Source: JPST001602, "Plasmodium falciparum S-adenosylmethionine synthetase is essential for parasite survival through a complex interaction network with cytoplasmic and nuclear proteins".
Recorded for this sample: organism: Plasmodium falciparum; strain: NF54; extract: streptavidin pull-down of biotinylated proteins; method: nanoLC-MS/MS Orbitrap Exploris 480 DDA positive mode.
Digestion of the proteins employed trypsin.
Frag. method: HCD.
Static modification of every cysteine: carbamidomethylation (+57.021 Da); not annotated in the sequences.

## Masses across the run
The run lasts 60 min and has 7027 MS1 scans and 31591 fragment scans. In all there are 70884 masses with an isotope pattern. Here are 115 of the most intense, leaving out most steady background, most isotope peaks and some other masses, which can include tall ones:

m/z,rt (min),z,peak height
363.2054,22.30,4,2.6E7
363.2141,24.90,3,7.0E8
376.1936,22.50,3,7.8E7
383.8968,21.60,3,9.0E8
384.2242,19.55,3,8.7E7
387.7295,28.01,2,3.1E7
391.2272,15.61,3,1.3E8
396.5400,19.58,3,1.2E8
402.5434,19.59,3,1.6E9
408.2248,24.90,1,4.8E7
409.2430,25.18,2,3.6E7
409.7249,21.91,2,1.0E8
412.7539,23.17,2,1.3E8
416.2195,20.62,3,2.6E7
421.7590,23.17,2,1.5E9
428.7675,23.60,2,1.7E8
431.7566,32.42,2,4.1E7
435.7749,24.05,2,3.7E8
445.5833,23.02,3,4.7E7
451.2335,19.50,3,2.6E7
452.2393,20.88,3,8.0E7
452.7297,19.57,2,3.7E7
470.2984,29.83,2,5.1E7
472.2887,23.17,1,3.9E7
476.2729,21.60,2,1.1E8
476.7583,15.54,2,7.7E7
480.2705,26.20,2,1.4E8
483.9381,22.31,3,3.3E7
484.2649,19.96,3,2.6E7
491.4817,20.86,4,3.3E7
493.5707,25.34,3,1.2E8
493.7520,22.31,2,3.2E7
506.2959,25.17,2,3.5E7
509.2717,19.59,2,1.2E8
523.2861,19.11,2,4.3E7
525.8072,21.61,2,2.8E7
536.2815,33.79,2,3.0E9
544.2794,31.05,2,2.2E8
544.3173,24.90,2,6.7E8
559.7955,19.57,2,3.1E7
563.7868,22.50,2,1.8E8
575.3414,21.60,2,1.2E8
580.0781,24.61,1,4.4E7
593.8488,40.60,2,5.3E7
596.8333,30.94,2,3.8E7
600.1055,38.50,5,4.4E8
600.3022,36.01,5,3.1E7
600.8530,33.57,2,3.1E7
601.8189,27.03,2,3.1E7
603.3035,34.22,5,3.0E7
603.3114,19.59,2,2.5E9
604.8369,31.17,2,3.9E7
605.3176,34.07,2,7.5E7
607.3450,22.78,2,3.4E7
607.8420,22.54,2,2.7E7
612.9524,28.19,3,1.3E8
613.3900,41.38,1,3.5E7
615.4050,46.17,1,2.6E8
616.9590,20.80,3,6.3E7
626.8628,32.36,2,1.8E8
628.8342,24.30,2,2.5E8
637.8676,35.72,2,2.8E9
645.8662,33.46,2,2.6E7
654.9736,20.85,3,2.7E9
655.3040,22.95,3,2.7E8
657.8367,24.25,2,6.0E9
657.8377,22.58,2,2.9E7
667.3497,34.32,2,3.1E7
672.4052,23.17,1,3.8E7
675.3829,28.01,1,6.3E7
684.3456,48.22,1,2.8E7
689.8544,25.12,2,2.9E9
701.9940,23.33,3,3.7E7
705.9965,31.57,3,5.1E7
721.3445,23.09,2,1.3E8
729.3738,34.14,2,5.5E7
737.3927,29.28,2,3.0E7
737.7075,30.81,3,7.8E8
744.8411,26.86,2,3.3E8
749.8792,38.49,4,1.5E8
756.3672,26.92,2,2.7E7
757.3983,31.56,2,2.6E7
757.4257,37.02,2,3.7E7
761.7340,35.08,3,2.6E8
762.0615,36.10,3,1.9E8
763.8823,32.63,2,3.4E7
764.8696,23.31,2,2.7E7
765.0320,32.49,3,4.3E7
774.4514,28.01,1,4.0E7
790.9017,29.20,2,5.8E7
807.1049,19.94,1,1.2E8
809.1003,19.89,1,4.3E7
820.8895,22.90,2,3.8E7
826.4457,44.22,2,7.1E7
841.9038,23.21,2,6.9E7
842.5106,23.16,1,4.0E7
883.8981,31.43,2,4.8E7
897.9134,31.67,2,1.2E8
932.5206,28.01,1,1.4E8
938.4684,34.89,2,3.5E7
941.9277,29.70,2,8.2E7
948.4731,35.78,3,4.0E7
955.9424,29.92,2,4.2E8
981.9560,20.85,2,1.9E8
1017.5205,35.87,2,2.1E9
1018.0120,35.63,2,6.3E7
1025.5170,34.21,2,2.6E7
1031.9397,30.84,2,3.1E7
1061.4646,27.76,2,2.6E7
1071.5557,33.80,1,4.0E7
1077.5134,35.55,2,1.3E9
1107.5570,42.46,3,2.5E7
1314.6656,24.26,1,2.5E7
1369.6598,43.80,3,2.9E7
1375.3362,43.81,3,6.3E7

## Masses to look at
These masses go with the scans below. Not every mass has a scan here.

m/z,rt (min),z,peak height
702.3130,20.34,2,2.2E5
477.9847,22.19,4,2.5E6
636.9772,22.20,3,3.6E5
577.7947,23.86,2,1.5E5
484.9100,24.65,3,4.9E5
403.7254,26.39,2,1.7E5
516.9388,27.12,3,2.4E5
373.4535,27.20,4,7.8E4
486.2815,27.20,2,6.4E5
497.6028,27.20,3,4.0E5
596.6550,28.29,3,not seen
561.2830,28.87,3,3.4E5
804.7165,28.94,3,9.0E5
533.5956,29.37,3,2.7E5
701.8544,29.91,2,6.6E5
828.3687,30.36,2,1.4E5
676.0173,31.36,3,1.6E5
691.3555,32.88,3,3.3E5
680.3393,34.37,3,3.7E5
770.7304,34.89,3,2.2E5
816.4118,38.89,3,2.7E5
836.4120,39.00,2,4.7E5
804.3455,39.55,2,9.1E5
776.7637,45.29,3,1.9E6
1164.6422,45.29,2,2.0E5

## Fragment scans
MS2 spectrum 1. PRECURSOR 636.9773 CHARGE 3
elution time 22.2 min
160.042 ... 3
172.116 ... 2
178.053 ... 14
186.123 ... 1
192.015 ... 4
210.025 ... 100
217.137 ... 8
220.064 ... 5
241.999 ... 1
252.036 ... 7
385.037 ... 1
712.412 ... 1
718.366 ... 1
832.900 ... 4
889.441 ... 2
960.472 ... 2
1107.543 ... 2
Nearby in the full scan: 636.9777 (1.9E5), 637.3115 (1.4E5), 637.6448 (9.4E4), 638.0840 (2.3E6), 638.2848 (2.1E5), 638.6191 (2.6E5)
Peptide: MINDAEKFADEDKNLR
Conf.: high, 90%
Peak annotations:
| m/z | ion |
|---|---|
| 217.14 | a2 |
| 718.37 | y12(2+) |
| 832.90 | y14(2+) |
| 889.44 | y7 |
| 960.47 | y8 |
| 1107.54 | y9 |

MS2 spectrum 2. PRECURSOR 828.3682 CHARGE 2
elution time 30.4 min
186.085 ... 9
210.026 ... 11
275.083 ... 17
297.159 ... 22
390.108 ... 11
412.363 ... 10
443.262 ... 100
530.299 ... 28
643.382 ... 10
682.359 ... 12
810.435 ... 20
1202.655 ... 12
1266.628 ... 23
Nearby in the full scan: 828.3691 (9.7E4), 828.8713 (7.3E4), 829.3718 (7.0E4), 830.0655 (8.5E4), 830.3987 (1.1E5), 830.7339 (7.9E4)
Peptide: NCDPNGPLMM[Oxidation]YISK
Conf.: very low, 30%
Competing matches: NCDPNGPLM[Oxidation]MYISK (very low, 30%); something else (low, 40%)
Peak annotations (top candidate):
| m/z | ion |
|---|---|
| 275.08 | b2 |
| 390.11 | b3 |
| 1266.63 | y11 |

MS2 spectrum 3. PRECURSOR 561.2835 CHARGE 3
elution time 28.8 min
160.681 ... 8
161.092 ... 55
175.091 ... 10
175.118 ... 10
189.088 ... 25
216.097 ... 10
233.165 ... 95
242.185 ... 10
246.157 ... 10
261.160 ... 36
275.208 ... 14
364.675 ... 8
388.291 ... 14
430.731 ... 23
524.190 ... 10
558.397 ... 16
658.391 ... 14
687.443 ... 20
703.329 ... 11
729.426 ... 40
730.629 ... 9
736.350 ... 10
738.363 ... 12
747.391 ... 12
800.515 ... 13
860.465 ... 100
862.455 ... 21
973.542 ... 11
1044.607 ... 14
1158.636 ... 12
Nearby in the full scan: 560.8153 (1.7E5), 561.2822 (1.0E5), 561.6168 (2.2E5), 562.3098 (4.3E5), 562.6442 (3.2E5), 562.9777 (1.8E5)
Peptide: TSDGYNDELEGILKK
Conf.: very high, 99%
Peak annotations:
| m/z | ion |
|---|---|
| 161.09 | a2 |
| 189.09 | b2 |
| 275.21 | y2 |
| 388.29 | y3 |
| 524.19 | b5 |
| 558.40 | y5 |
| 687.44 | y6 |
| 738.36 | y13-18(2+) |
| 747.39 | y13(2+) |
| 800.52 | y7 |
| 1044.61 | y9 |
| 1158.64 | y10 |

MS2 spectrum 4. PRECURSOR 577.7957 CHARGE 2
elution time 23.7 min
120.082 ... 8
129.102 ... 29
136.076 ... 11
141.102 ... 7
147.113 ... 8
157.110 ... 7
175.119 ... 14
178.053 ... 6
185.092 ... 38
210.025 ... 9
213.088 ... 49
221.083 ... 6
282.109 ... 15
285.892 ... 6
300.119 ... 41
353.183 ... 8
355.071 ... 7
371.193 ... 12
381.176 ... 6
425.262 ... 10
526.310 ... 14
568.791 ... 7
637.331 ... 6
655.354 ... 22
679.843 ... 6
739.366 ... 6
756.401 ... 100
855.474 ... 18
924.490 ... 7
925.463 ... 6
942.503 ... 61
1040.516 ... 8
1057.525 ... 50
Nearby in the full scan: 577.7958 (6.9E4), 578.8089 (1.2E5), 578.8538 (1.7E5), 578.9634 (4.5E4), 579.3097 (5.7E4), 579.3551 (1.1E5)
Peptide: PDSVTETHLR
Conf.: very high, 99%
Peak annotations:
| m/z | ion |
|---|---|
| 157.11 | y1-18 |
| 175.12 | y1 |
| 185.09 | a2 |
| 213.09 | b2 |
| 282.11 | b3-18 |
| 300.12 | b3 |
| 381.18 | b4-18 |
| 425.26 | y3 |
| 526.31 | y4 |
| 568.79 | parent-18(2+) |
| 655.35 | y5 |
| 756.40 | y6 |
| 855.47 | y7 |
| 924.49 | y8-18 |
| 942.50 | y8 |
| 1057.53 | y9 |

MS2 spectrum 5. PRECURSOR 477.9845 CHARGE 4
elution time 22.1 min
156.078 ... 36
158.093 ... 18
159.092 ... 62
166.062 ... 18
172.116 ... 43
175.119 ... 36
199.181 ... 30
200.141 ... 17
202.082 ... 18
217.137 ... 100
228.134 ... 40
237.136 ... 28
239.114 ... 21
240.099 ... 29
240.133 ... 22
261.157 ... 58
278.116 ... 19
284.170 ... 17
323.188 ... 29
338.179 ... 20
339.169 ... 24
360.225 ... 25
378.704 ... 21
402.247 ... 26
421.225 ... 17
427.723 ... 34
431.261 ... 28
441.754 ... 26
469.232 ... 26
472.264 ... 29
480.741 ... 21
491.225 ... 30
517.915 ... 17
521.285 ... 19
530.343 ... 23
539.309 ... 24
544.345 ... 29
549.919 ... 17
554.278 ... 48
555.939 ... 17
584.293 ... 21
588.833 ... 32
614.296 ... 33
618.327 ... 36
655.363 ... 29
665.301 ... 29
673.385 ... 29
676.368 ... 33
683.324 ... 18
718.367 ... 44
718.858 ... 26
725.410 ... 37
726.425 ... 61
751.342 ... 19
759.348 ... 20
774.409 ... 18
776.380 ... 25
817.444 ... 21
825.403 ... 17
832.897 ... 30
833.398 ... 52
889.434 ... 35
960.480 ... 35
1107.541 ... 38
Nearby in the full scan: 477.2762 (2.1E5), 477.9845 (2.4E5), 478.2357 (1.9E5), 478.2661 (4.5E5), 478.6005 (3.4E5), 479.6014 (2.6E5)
Same neutral mass as scan 1, at another charge and at about the same time. Shared peaks include that scan's y7, y8, y9, y12(2+) and y14(2+).
Peptide: MINDAEKFADEDKNLR
Conf.: very high, 99%
Peak annotations:
| m/z | ion |
|---|---|
| 158.09 | y1-17 |
| 175.12 | y1 |
| 217.14 | a2 |
| 323.19 | y5(2+) |
| 378.70 | y6-18(2+) |
| 402.25 | y3 |
| 480.74 | y8(2+) |
| 530.34 | y4 |
| 554.28 | y9(2+) |
| 618.33 | y10(2+) |
| 718.37 | y12(2+) |
| 774.41 | y6 |
| 832.90 | y14(2+) |
| 833.40 | y14(2+) M+1 |
| 889.43 | y7 |
| 960.48 | y8 |
| 1107.54 | y9 |
Probably mixed in: QQVFEKELAVNK [z=3] - y2 261.16, y3 360.23, y4 431.26, y5 544.35, y6 673.39

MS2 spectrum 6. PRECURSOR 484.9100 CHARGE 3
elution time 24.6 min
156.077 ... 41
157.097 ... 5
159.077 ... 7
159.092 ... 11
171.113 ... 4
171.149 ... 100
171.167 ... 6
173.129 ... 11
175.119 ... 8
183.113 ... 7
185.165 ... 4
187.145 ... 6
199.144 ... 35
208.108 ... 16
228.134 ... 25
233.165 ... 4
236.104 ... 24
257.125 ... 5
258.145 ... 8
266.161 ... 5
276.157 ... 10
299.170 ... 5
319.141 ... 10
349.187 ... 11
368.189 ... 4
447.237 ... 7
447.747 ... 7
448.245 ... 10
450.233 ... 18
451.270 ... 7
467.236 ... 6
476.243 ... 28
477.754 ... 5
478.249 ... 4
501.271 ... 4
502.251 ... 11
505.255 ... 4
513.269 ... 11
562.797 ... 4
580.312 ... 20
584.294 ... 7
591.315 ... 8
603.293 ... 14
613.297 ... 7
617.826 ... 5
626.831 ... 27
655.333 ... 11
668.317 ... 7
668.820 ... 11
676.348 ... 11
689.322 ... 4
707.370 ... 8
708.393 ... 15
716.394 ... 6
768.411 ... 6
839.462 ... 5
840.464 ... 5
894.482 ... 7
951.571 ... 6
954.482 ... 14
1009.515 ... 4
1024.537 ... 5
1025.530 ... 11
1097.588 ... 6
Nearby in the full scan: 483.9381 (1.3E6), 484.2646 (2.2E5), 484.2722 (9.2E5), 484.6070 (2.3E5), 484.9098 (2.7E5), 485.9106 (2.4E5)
Peptide: VQDTDWKELYR
Conf.: very high, 99%
Peak annotations:
| m/z | ion |
|---|---|
| 159.09 | imm(W) |
| 175.12 | y1 |
| 228.13 | b2 |
| 447.75 | y6(2+) |
| 451.27 | y3 |
| 505.26 | y7(2+) |
| 580.31 | y4 |
| 613.30 | y9(2+) |
| 668.32 | y10-18(2+) |
| 668.82 | y10-17(2+) |
| 708.39 | y5 |
| 894.48 | y6 |
| 1009.52 | y7 |
Probably mixed in: VVAGVANALAHKYH [z=3] - y1 156.08, b2 199.14, y2 319.14, y3 447.24, y4 584.29, y5 655.33, y6 768.41, y9 1024.54

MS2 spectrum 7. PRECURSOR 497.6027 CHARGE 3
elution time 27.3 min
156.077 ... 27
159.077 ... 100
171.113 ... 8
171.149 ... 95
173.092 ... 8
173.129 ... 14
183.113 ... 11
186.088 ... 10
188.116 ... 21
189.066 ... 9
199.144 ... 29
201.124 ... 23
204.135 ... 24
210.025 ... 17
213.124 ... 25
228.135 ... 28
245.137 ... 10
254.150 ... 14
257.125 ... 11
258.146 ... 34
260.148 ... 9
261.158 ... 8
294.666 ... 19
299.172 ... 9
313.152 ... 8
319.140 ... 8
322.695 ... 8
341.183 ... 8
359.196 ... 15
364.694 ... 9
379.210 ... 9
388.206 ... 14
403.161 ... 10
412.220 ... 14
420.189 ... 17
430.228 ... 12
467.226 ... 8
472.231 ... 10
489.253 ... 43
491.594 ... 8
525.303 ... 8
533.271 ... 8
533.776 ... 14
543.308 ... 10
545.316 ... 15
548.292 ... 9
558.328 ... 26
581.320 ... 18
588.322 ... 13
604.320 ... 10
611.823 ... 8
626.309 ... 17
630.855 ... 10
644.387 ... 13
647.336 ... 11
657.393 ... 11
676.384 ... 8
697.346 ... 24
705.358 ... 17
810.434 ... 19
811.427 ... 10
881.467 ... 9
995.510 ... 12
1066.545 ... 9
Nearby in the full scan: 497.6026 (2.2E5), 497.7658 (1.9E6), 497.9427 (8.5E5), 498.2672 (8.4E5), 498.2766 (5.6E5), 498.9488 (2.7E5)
Peptide: ETVDEKLKEIMR
Conf.: high, 90%
Peak annotations:
| m/z | ion |
|---|---|
| 491.59 | parent-18(3+) |
| 548.29 | y4 |
| 581.32 | y9(2+) |
| 630.86 | y10(2+) |
| 676.38 | y5 |

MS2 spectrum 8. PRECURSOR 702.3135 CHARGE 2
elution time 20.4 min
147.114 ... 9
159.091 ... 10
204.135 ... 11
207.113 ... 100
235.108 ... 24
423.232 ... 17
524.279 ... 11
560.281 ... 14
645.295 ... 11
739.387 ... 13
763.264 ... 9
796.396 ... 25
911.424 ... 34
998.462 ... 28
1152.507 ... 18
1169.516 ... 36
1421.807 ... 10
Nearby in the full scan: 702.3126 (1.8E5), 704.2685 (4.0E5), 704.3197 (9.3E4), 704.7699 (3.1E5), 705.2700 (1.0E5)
Peptide: SFGNSN[Deamidated]GNTTFTR
Conf.: very high, 99%
Peak annotations:
| m/z | ion |
|---|---|
| 207.11 | a2 |
| 235.11 | b2 |
| 423.23 | y3 |
| 524.28 | y4 |
| 739.39 | y6 |
| 796.40 | y7 |
| 911.42 | y8 |
| 998.46 | y9 |
| 1152.51 | y11-17 |
| 1169.52 | y11 |

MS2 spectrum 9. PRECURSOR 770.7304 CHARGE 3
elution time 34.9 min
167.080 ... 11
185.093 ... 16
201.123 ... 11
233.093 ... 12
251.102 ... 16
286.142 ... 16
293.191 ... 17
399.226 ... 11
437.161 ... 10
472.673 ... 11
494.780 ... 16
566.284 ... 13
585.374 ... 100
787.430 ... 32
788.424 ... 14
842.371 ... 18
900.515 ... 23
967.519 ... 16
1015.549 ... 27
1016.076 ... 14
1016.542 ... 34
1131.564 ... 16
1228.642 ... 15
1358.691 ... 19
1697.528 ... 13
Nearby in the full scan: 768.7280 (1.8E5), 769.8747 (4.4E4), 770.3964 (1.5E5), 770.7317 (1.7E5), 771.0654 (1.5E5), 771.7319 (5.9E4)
Peptide: YDPSLTFKENVDLSDPILSR selected as M+1
Conf.: high, 90%
Peak annotations:
| m/z | ion |
|---|---|
| 185.09 | internal PS |
| 201.12 | internal SL |
| 251.10 | a2 |
| 293.19 | y5(2+) |
| 399.23 | internal PSLT |
| 585.37 | y5 |
| 787.43 | y7 |
| 900.52 | y8 |
| 967.52 | y17(2+) |
| 1015.55 | y9 |
| 1228.64 | y11 |

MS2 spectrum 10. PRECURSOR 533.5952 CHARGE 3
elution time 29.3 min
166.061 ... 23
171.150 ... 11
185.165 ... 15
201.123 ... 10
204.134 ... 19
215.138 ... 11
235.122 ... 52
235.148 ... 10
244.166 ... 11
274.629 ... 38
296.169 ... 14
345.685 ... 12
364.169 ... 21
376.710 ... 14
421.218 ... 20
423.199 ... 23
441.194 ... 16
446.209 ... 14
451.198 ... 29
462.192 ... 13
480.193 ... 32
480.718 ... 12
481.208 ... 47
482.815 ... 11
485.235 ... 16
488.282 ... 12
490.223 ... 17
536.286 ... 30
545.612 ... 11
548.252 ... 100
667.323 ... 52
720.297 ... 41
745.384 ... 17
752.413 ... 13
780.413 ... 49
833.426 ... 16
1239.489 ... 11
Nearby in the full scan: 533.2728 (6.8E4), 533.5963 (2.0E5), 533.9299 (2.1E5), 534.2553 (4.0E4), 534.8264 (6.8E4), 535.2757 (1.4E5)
Peptide: GDIHIMLVGDPSCGK
Conf.: very high, 99%
Peak annotations:
| m/z | ion |
|---|---|
| 204.13 | y2 |
| 274.63 | y5(2+) |
| 364.17 | y3 |
| 423.20 | b4 |
| 451.20 | y4 |
| 536.29 | b5 |
| 548.25 | y5 |
| 667.32 | b6 |
| 720.30 | y7 |
| 752.41 | a7 |
| 780.41 | b7 |

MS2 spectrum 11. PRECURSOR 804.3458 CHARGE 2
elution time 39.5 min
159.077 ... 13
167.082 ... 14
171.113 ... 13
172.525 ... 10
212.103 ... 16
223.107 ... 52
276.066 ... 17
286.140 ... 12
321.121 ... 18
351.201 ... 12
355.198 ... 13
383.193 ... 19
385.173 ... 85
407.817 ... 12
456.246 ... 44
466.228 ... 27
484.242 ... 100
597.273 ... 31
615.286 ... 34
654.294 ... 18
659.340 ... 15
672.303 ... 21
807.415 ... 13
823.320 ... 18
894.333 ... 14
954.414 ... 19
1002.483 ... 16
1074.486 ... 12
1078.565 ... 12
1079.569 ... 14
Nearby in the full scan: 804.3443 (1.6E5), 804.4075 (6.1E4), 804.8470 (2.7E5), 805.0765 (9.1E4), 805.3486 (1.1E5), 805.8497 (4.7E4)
Peptide: DCSAQNFAFSGSLFG
Conf.: low, 60%
Competing matches: something else (low, 40%)
Peak annotations:
| m/z | ion |
|---|---|
| 223.11 | y2 |
| 276.07 | b2 |
| 894.33 | b8 |

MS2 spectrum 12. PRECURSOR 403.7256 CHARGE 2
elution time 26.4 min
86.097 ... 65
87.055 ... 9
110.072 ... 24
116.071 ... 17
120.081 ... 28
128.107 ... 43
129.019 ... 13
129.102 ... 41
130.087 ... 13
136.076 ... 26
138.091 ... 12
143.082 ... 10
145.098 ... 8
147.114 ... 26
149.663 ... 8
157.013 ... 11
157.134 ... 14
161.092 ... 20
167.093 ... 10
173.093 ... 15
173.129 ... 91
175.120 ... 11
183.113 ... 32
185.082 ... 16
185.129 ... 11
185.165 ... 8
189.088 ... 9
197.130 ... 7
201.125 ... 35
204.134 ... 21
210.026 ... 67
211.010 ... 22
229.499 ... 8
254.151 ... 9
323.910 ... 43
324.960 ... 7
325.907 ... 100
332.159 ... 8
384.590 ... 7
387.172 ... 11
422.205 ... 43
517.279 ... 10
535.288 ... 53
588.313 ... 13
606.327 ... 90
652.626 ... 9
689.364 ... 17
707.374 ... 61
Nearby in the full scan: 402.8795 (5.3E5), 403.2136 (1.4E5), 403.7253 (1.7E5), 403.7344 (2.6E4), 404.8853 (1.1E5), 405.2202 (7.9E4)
Peptide: none found

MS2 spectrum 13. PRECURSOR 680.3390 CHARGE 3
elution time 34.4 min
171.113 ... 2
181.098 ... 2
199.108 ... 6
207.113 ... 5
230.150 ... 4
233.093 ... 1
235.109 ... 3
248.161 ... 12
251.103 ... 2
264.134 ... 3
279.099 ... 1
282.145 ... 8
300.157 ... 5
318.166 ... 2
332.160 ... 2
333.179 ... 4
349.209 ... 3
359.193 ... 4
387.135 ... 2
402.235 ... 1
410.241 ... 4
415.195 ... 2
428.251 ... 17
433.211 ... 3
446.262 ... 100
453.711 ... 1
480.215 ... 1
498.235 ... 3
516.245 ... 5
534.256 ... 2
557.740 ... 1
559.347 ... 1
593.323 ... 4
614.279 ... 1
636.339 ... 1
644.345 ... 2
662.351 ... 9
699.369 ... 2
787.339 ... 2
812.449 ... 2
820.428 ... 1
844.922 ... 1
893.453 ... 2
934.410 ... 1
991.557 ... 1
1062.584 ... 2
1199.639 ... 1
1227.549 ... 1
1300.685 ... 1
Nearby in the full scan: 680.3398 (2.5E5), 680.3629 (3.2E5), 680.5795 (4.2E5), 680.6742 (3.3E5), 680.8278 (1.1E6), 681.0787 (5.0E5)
Peptide: KIDNLDLYDENIIDSMK
Conf.: high, 90%
Peak annotations:
| m/z | ion |
|---|---|
| 480.22 | y4 |
| 614.28 | y10(2+) |
| 699.37 | b6 |
| 812.45 | b7 |
| 820.43 | y7 |
| 1227.55 | y10 |
Probably mixed in: YDSVHGQFPCEVTHADGFLLIGEK [z=4] - b2 279.10, y3 333.18, y4 446.26, y5 559.35, b7 787.34, b8 934.41, y10 1062.58, y11 1199.64, y12 1300.69

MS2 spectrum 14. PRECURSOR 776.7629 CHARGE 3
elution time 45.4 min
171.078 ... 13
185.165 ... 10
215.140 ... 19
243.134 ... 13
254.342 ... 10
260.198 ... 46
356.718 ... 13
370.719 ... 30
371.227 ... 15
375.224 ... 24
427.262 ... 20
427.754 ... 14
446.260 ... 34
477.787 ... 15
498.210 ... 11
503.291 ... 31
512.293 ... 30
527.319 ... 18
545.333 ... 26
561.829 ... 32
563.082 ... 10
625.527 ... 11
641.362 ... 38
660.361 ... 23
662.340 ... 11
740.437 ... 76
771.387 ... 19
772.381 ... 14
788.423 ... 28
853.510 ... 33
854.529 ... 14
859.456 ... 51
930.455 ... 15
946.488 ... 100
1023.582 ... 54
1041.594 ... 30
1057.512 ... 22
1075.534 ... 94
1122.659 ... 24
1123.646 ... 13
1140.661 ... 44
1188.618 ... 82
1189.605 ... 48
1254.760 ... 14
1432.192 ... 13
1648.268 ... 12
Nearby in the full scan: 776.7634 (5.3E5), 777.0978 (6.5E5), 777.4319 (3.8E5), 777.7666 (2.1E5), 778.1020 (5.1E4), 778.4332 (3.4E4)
Peptide: KIEGVNVLTSVIESAQDVADLK
Conf.: very high, 99%
Peak annotations:
| m/z | ion |
|---|---|
| 215.14 | internal LT |
| 243.13 | internal IE |
| 260.20 | y2 |
| 370.72 | b7(2+) |
| 371.23 | b3 |
| 375.22 | y3 |
| 427.26 | b8(2+) |
| 446.26 | y4 |
| 477.79 | b9(2+) |
| 512.29 | b10-18(2+) |
| 527.32 | b5 |
| 545.33 | y5 |
| 561.83 | b11-18(2+) |
| 641.36 | b6 |
| 660.36 | y6 |
| 740.44 | b7 |
| 771.39 | y7-17 |
| 788.42 | y7 |
| 853.51 | b8 |
| 859.46 | y8 |
| 946.49 | y9 |
| 1023.58 | b10-18 |
| 1041.59 | b10 |
| 1057.51 | y10-18 |
| 1075.53 | y10 |
| 1122.66 | b11-18 |
| 1123.65 | b11-17 |
| 1140.66 | b11 |
| 1188.62 | y11 |

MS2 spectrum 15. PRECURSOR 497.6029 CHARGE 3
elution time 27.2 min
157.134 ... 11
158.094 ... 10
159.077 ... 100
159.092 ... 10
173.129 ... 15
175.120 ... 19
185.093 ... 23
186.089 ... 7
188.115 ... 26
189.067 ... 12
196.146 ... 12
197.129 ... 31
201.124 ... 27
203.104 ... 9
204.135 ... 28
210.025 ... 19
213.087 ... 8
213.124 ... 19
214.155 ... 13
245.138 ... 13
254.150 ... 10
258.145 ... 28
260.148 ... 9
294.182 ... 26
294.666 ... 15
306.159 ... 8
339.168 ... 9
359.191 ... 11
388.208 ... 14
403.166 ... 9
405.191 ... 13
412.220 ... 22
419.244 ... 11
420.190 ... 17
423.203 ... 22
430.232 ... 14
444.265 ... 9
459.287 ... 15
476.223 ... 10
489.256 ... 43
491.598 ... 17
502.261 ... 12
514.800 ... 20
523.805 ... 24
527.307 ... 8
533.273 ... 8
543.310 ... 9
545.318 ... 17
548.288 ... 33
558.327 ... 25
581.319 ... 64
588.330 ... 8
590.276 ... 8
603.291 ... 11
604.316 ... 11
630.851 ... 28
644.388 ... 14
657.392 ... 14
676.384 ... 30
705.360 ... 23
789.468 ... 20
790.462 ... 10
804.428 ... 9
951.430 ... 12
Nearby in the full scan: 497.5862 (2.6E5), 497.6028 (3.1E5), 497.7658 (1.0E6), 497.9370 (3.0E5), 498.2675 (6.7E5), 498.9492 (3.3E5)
Same precursor as scan 7 and at about the same time. Recurring here: scan 7's y4, y5, y9(2+) and y10(2+).
Peptide: ETVDEKLKEIMR
Conf.: very high, 99%
Peak annotations:
| m/z | ion |
|---|---|
| 158.09 | y1-17 |
| 175.12 | y1 |
| 203.10 | a2 |
| 213.09 | b2-18 |
| 306.16 | y2 |
| 419.24 | y3 |
| 459.29 | y7(2+) |
| 491.60 | parent-18(3+) |
| 514.80 | y8-18(2+) |
| 523.81 | y8(2+) |
| 548.29 | y4 |
| 581.32 | y9(2+) |
| 630.85 | y10(2+) |
| 676.38 | y5 |
| 789.47 | y6 |

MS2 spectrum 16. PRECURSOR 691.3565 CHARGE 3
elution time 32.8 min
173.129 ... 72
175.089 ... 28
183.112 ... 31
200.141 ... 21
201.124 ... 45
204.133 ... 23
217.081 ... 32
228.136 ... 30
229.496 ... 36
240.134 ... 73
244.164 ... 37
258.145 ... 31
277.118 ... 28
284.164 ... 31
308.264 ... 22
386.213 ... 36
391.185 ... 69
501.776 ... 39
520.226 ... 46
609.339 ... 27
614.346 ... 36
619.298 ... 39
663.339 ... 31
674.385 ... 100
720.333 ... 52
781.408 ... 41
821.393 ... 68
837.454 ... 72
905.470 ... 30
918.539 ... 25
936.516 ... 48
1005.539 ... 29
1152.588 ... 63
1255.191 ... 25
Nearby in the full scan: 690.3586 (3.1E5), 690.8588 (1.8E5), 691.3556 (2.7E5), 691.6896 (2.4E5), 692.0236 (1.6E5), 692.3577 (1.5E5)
Peptide: KFLDGIYVSEVTTVEKDE
Conf.: very high, 99%
Peak annotations:
| m/z | ion |
|---|---|
| 173.13 | internal VT-28 |
| 183.11 | internal VT-18 |
| 201.12 | internal VT |
| 217.08 | internal SE |
| 240.13 | internal EK-18 |
| 258.15 | internal EK |
| 391.19 | y3 |
| 520.23 | y4 |
| 619.30 | y5 |
| 674.39 | b6 |
| 720.33 | y6 |
| 821.39 | y7 |
| 837.45 | b7 |
| 905.47 | b16(2+) |
| 936.52 | b8 |
| 1005.54 | b9-18 |
| 1152.59 | b10 |

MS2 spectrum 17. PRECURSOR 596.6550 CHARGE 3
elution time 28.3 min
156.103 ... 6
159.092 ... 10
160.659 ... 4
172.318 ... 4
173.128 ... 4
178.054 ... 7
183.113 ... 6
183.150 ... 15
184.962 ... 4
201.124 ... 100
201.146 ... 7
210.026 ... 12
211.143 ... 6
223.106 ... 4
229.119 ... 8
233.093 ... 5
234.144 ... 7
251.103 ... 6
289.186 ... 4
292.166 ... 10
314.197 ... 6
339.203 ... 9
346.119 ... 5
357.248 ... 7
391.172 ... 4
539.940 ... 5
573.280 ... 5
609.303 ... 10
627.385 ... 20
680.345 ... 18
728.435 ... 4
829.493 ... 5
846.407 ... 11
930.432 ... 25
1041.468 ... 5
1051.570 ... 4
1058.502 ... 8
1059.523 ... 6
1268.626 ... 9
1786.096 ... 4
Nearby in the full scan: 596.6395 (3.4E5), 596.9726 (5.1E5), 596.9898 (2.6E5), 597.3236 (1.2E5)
Peptide: KVCGGAWSLTTPAAVAAK
Conf.: high, 90%
Peak annotations:
| m/z | ion |
|---|---|
| 159.09 | imm(W) |
| 201.12 | y2-17 |
| 211.14 | b2-17 |
| 289.19 | y3 |
| 314.20 | y7(2+) |
| 339.20 | internal PAAV |
| 346.12 | internal CGGA |
| 573.28 | b6 |
| 627.39 | y7 |
| 728.44 | y8 |
| 829.49 | y9 |
| 846.41 | b8 |
Probably mixed in: DIYKPIQSYANNFSK [z=3] - b2 229.12, y2 234.14, y5 609.30, y6 680.35, y8 930.43, y9 1058.50

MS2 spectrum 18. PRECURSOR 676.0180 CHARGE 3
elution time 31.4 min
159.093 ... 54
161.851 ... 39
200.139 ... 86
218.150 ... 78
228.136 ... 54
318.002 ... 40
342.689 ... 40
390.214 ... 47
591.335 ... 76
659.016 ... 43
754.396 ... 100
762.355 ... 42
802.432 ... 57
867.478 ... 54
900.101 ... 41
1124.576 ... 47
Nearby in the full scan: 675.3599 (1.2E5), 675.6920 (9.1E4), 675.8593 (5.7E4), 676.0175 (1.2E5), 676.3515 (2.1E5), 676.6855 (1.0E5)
Peptide: KLMFAYINNENEELVAK
Conf.: high, 90%
Peak annotations:
| m/z | ion |
|---|---|
| 200.14 | y2-18 |
| 218.15 | y2 |
| 228.14 | internal IN |
| 591.34 | b5 |
| 754.40 | b6 |
| 802.43 | y7 |
| 867.48 | b7 |

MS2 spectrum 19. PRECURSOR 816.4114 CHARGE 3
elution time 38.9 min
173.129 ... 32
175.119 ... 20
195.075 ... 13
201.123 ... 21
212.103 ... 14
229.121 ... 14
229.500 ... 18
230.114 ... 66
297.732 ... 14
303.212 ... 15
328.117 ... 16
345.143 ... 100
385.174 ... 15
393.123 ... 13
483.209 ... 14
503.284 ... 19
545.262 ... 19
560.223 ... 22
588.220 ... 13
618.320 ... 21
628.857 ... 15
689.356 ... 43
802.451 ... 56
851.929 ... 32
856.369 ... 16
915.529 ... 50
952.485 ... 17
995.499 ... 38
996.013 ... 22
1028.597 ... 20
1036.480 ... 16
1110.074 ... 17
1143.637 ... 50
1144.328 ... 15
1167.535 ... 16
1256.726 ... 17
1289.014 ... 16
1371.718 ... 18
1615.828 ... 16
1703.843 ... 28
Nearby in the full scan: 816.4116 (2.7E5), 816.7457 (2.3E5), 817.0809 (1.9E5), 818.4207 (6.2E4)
Peptide: TQDISSISDEDIDIILADAEKR
Conf.: very high, 99%
Peak annotations:
| m/z | ion |
|---|---|
| 173.13 | internal IS-28 |
| 175.12 | y1 |
| 201.12 | internal IS |
| 212.10 | b2-18 |
| 229.12 | internal DI |
| 230.11 | b2 |
| 303.21 | y2 |
| 328.12 | b3-17 |
| 345.14 | b3 |
| 503.28 | y4 |
| 545.26 | b5 |
| 618.32 | y5 |
| 628.86 | y11(2+) |
| 689.36 | y6 |
| 802.45 | y7 |
| 851.93 | y15(2+) |
| 915.53 | y8 |
| 995.50 | y18(2+) |
| 1028.60 | y9 |
| 1143.64 | y10 |
| 1256.73 | y11 |
| 1615.83 | y14 |

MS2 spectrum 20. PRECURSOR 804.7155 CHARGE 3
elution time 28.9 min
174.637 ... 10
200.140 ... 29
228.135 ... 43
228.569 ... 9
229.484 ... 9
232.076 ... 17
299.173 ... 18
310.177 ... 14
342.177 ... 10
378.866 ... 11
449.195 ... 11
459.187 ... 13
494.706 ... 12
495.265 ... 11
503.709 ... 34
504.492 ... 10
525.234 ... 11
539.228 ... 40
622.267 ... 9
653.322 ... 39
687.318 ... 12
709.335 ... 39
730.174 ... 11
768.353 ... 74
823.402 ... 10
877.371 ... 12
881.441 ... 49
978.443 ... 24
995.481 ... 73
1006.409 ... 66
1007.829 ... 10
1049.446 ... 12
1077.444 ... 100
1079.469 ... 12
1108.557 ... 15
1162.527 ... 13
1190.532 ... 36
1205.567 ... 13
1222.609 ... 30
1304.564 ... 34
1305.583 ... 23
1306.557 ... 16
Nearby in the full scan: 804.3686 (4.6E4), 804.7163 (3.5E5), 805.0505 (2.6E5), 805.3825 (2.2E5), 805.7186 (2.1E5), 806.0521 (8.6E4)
Peptide: ACIRDCTEALNLNIDSANAYK
Conf.: very high, 99%
Peak annotations:
| m/z | ion |
|---|---|
| 200.14 | internal LN-28 |
| 228.14 | internal LN |
| 232.08 | b2 |
| 299.17 | internal ALN |
| 310.18 | y2 |
| 342.18 | internal NLN |
| 494.71 | b8-18(2+) |
| 503.71 | b8(2+) |
| 539.23 | b9(2+) |
| 653.32 | y6 |
| 709.34 | b12(2+) |
| 768.35 | y7 |
| 877.37 | b7 |
| 881.44 | y8 |
| 978.44 | y9-17 |
| 995.48 | y9 |
| 1006.41 | b8 |
| 1049.45 | a9 |
| 1077.44 | b9 |
| 1108.56 | y10 |
| 1162.53 | y20-17(2+) |
| 1190.53 | b10 |
| 1205.57 | y11-17 |
| 1222.61 | y11 |
| 1304.56 | b11 |

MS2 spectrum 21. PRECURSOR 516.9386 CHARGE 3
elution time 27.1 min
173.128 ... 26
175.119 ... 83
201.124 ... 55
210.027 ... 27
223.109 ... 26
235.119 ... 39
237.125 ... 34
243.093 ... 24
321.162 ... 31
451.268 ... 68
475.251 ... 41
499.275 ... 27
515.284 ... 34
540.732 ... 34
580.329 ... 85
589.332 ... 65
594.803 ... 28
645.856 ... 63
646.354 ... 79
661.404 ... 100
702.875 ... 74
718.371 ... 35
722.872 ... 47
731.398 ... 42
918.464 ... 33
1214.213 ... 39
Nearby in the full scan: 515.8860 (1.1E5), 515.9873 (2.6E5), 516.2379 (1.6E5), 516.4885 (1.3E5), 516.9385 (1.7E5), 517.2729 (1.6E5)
Peptide: SGNMNLRDPILYR
Conf.: very high, 99%
Peak annotations:
| m/z | ion |
|---|---|
| 175.12 | y1 |
| 451.27 | y3 |
| 580.33 | y9(2+) |
| 645.86 | y10(2+) |
| 646.35 | y10(2+) M+1 |
| 661.40 | y5 |
| 702.88 | y11(2+) |
| 722.87 | y12-17(2+) |
| 731.40 | y12(2+) |

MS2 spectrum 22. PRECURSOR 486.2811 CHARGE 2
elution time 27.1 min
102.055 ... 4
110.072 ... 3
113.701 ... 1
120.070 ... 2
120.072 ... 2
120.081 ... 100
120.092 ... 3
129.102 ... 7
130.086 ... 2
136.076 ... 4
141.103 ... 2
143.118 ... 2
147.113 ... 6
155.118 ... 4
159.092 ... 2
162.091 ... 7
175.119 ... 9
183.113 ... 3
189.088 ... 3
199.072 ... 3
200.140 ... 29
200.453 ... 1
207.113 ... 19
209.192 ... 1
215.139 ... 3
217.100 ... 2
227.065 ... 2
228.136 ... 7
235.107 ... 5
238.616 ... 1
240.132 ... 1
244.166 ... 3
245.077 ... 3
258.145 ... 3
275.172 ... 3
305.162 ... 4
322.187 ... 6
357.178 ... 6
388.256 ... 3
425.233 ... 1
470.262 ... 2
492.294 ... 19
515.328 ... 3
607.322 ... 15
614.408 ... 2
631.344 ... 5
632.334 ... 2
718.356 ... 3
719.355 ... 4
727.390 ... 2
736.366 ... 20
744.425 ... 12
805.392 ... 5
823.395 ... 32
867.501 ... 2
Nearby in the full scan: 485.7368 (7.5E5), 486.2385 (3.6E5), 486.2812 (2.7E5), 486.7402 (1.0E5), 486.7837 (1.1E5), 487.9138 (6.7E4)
Peptide: INIENIQK
Conf.: very high, 99%
Peak annotations:
| m/z | ion |
|---|---|
| 102.06 | imm(E) |
| 129.10 | y1-18 |
| 130.09 | y1-17 |
| 147.11 | y1 |
| 200.14 | a2 |
| 228.14 | b2 |
| 258.15 | y2-17 |
| 275.17 | y2 |
| 388.26 | y3 |
| 470.26 | b4 |
| 631.34 | y5 |
| 744.43 | y6 |
Probably mixed in: FSEDGIFR [z=2] - y1 175.12, b2 235.11, y2 322.19, y4 492.29, y5 607.32, y6 736.37, y7 823.40

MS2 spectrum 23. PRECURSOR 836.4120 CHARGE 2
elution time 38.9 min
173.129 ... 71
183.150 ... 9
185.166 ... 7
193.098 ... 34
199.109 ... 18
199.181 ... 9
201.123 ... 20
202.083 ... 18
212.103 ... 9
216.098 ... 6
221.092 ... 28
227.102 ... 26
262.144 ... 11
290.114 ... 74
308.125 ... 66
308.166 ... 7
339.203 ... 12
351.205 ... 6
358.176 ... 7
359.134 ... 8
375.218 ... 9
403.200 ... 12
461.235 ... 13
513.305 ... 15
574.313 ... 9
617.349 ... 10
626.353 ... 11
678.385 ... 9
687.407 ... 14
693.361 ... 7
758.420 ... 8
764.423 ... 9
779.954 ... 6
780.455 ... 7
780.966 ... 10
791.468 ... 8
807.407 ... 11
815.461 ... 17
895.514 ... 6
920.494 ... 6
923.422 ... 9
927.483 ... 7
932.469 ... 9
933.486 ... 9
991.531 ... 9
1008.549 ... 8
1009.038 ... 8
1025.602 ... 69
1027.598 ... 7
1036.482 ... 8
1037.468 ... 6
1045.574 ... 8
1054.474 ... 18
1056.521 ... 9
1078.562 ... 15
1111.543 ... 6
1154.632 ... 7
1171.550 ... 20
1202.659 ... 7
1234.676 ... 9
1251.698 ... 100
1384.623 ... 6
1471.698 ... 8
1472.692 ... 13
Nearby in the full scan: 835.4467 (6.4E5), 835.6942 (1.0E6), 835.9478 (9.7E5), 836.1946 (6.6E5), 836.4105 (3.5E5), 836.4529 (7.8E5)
Peptide: SISNVDEYFELLDK
Conf.: very high, 99%
Peak annotations:
| m/z | ion |
|---|---|
| 173.13 | a2 |
| 201.12 | b2 |
| 262.14 | y2 |
| 375.22 | y3 |
| 617.35 | y5 |
| 764.42 | y6 |
| 927.48 | y7 |
| 1037.47 | b9-18 |
| 1056.52 | y8 |
| 1171.55 | y9 |
| 1471.70 | y12 |
| 1472.69 | y12 M+1 |

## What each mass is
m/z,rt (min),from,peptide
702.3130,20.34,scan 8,SFGNSN[Deamidated]GNTTFTR
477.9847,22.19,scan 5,MINDAEKFADEDKNLR
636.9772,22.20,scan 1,MINDAEKFADEDKNLR
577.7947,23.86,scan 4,PDSVTETHLR
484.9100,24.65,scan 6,VQDTDWKELYR
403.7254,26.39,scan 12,unlabelled
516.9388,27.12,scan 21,SGNMNLRDPILYR
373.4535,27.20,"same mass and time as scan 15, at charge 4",ETVDEKLKEIMR
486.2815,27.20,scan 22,INIENIQK
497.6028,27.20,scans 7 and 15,ETVDEKLKEIMR
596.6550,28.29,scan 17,KVCGGAWSLTTPAAVAAK
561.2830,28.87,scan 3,TSDGYNDELEGILKK
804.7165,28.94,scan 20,ACIRDCTEALNLNIDSANAYK
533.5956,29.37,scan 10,GDIHIMLVGDPSCGK
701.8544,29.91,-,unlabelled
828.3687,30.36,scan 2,NCDPNGPLMM[Oxidation]YISK (only a guess)
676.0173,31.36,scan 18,KLMFAYINNENEELVAK
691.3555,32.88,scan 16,KFLDGIYVSEVTTVEKDE
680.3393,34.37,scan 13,KIDNLDLYDENIIDSMK
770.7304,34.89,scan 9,YDPSLTFKENVDLSDPILSR selected as M+1
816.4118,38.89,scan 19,TQDISSISDEDIDIILADAEKR
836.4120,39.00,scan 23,SISNVDEYFELLDK
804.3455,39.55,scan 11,DCSAQNFAFSGSLFG (uncertain)
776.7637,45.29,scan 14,KIEGVNVLTSVIESAQDVADLK
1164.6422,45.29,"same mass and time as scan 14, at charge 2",KIEGVNVLTSVIESAQDVADLK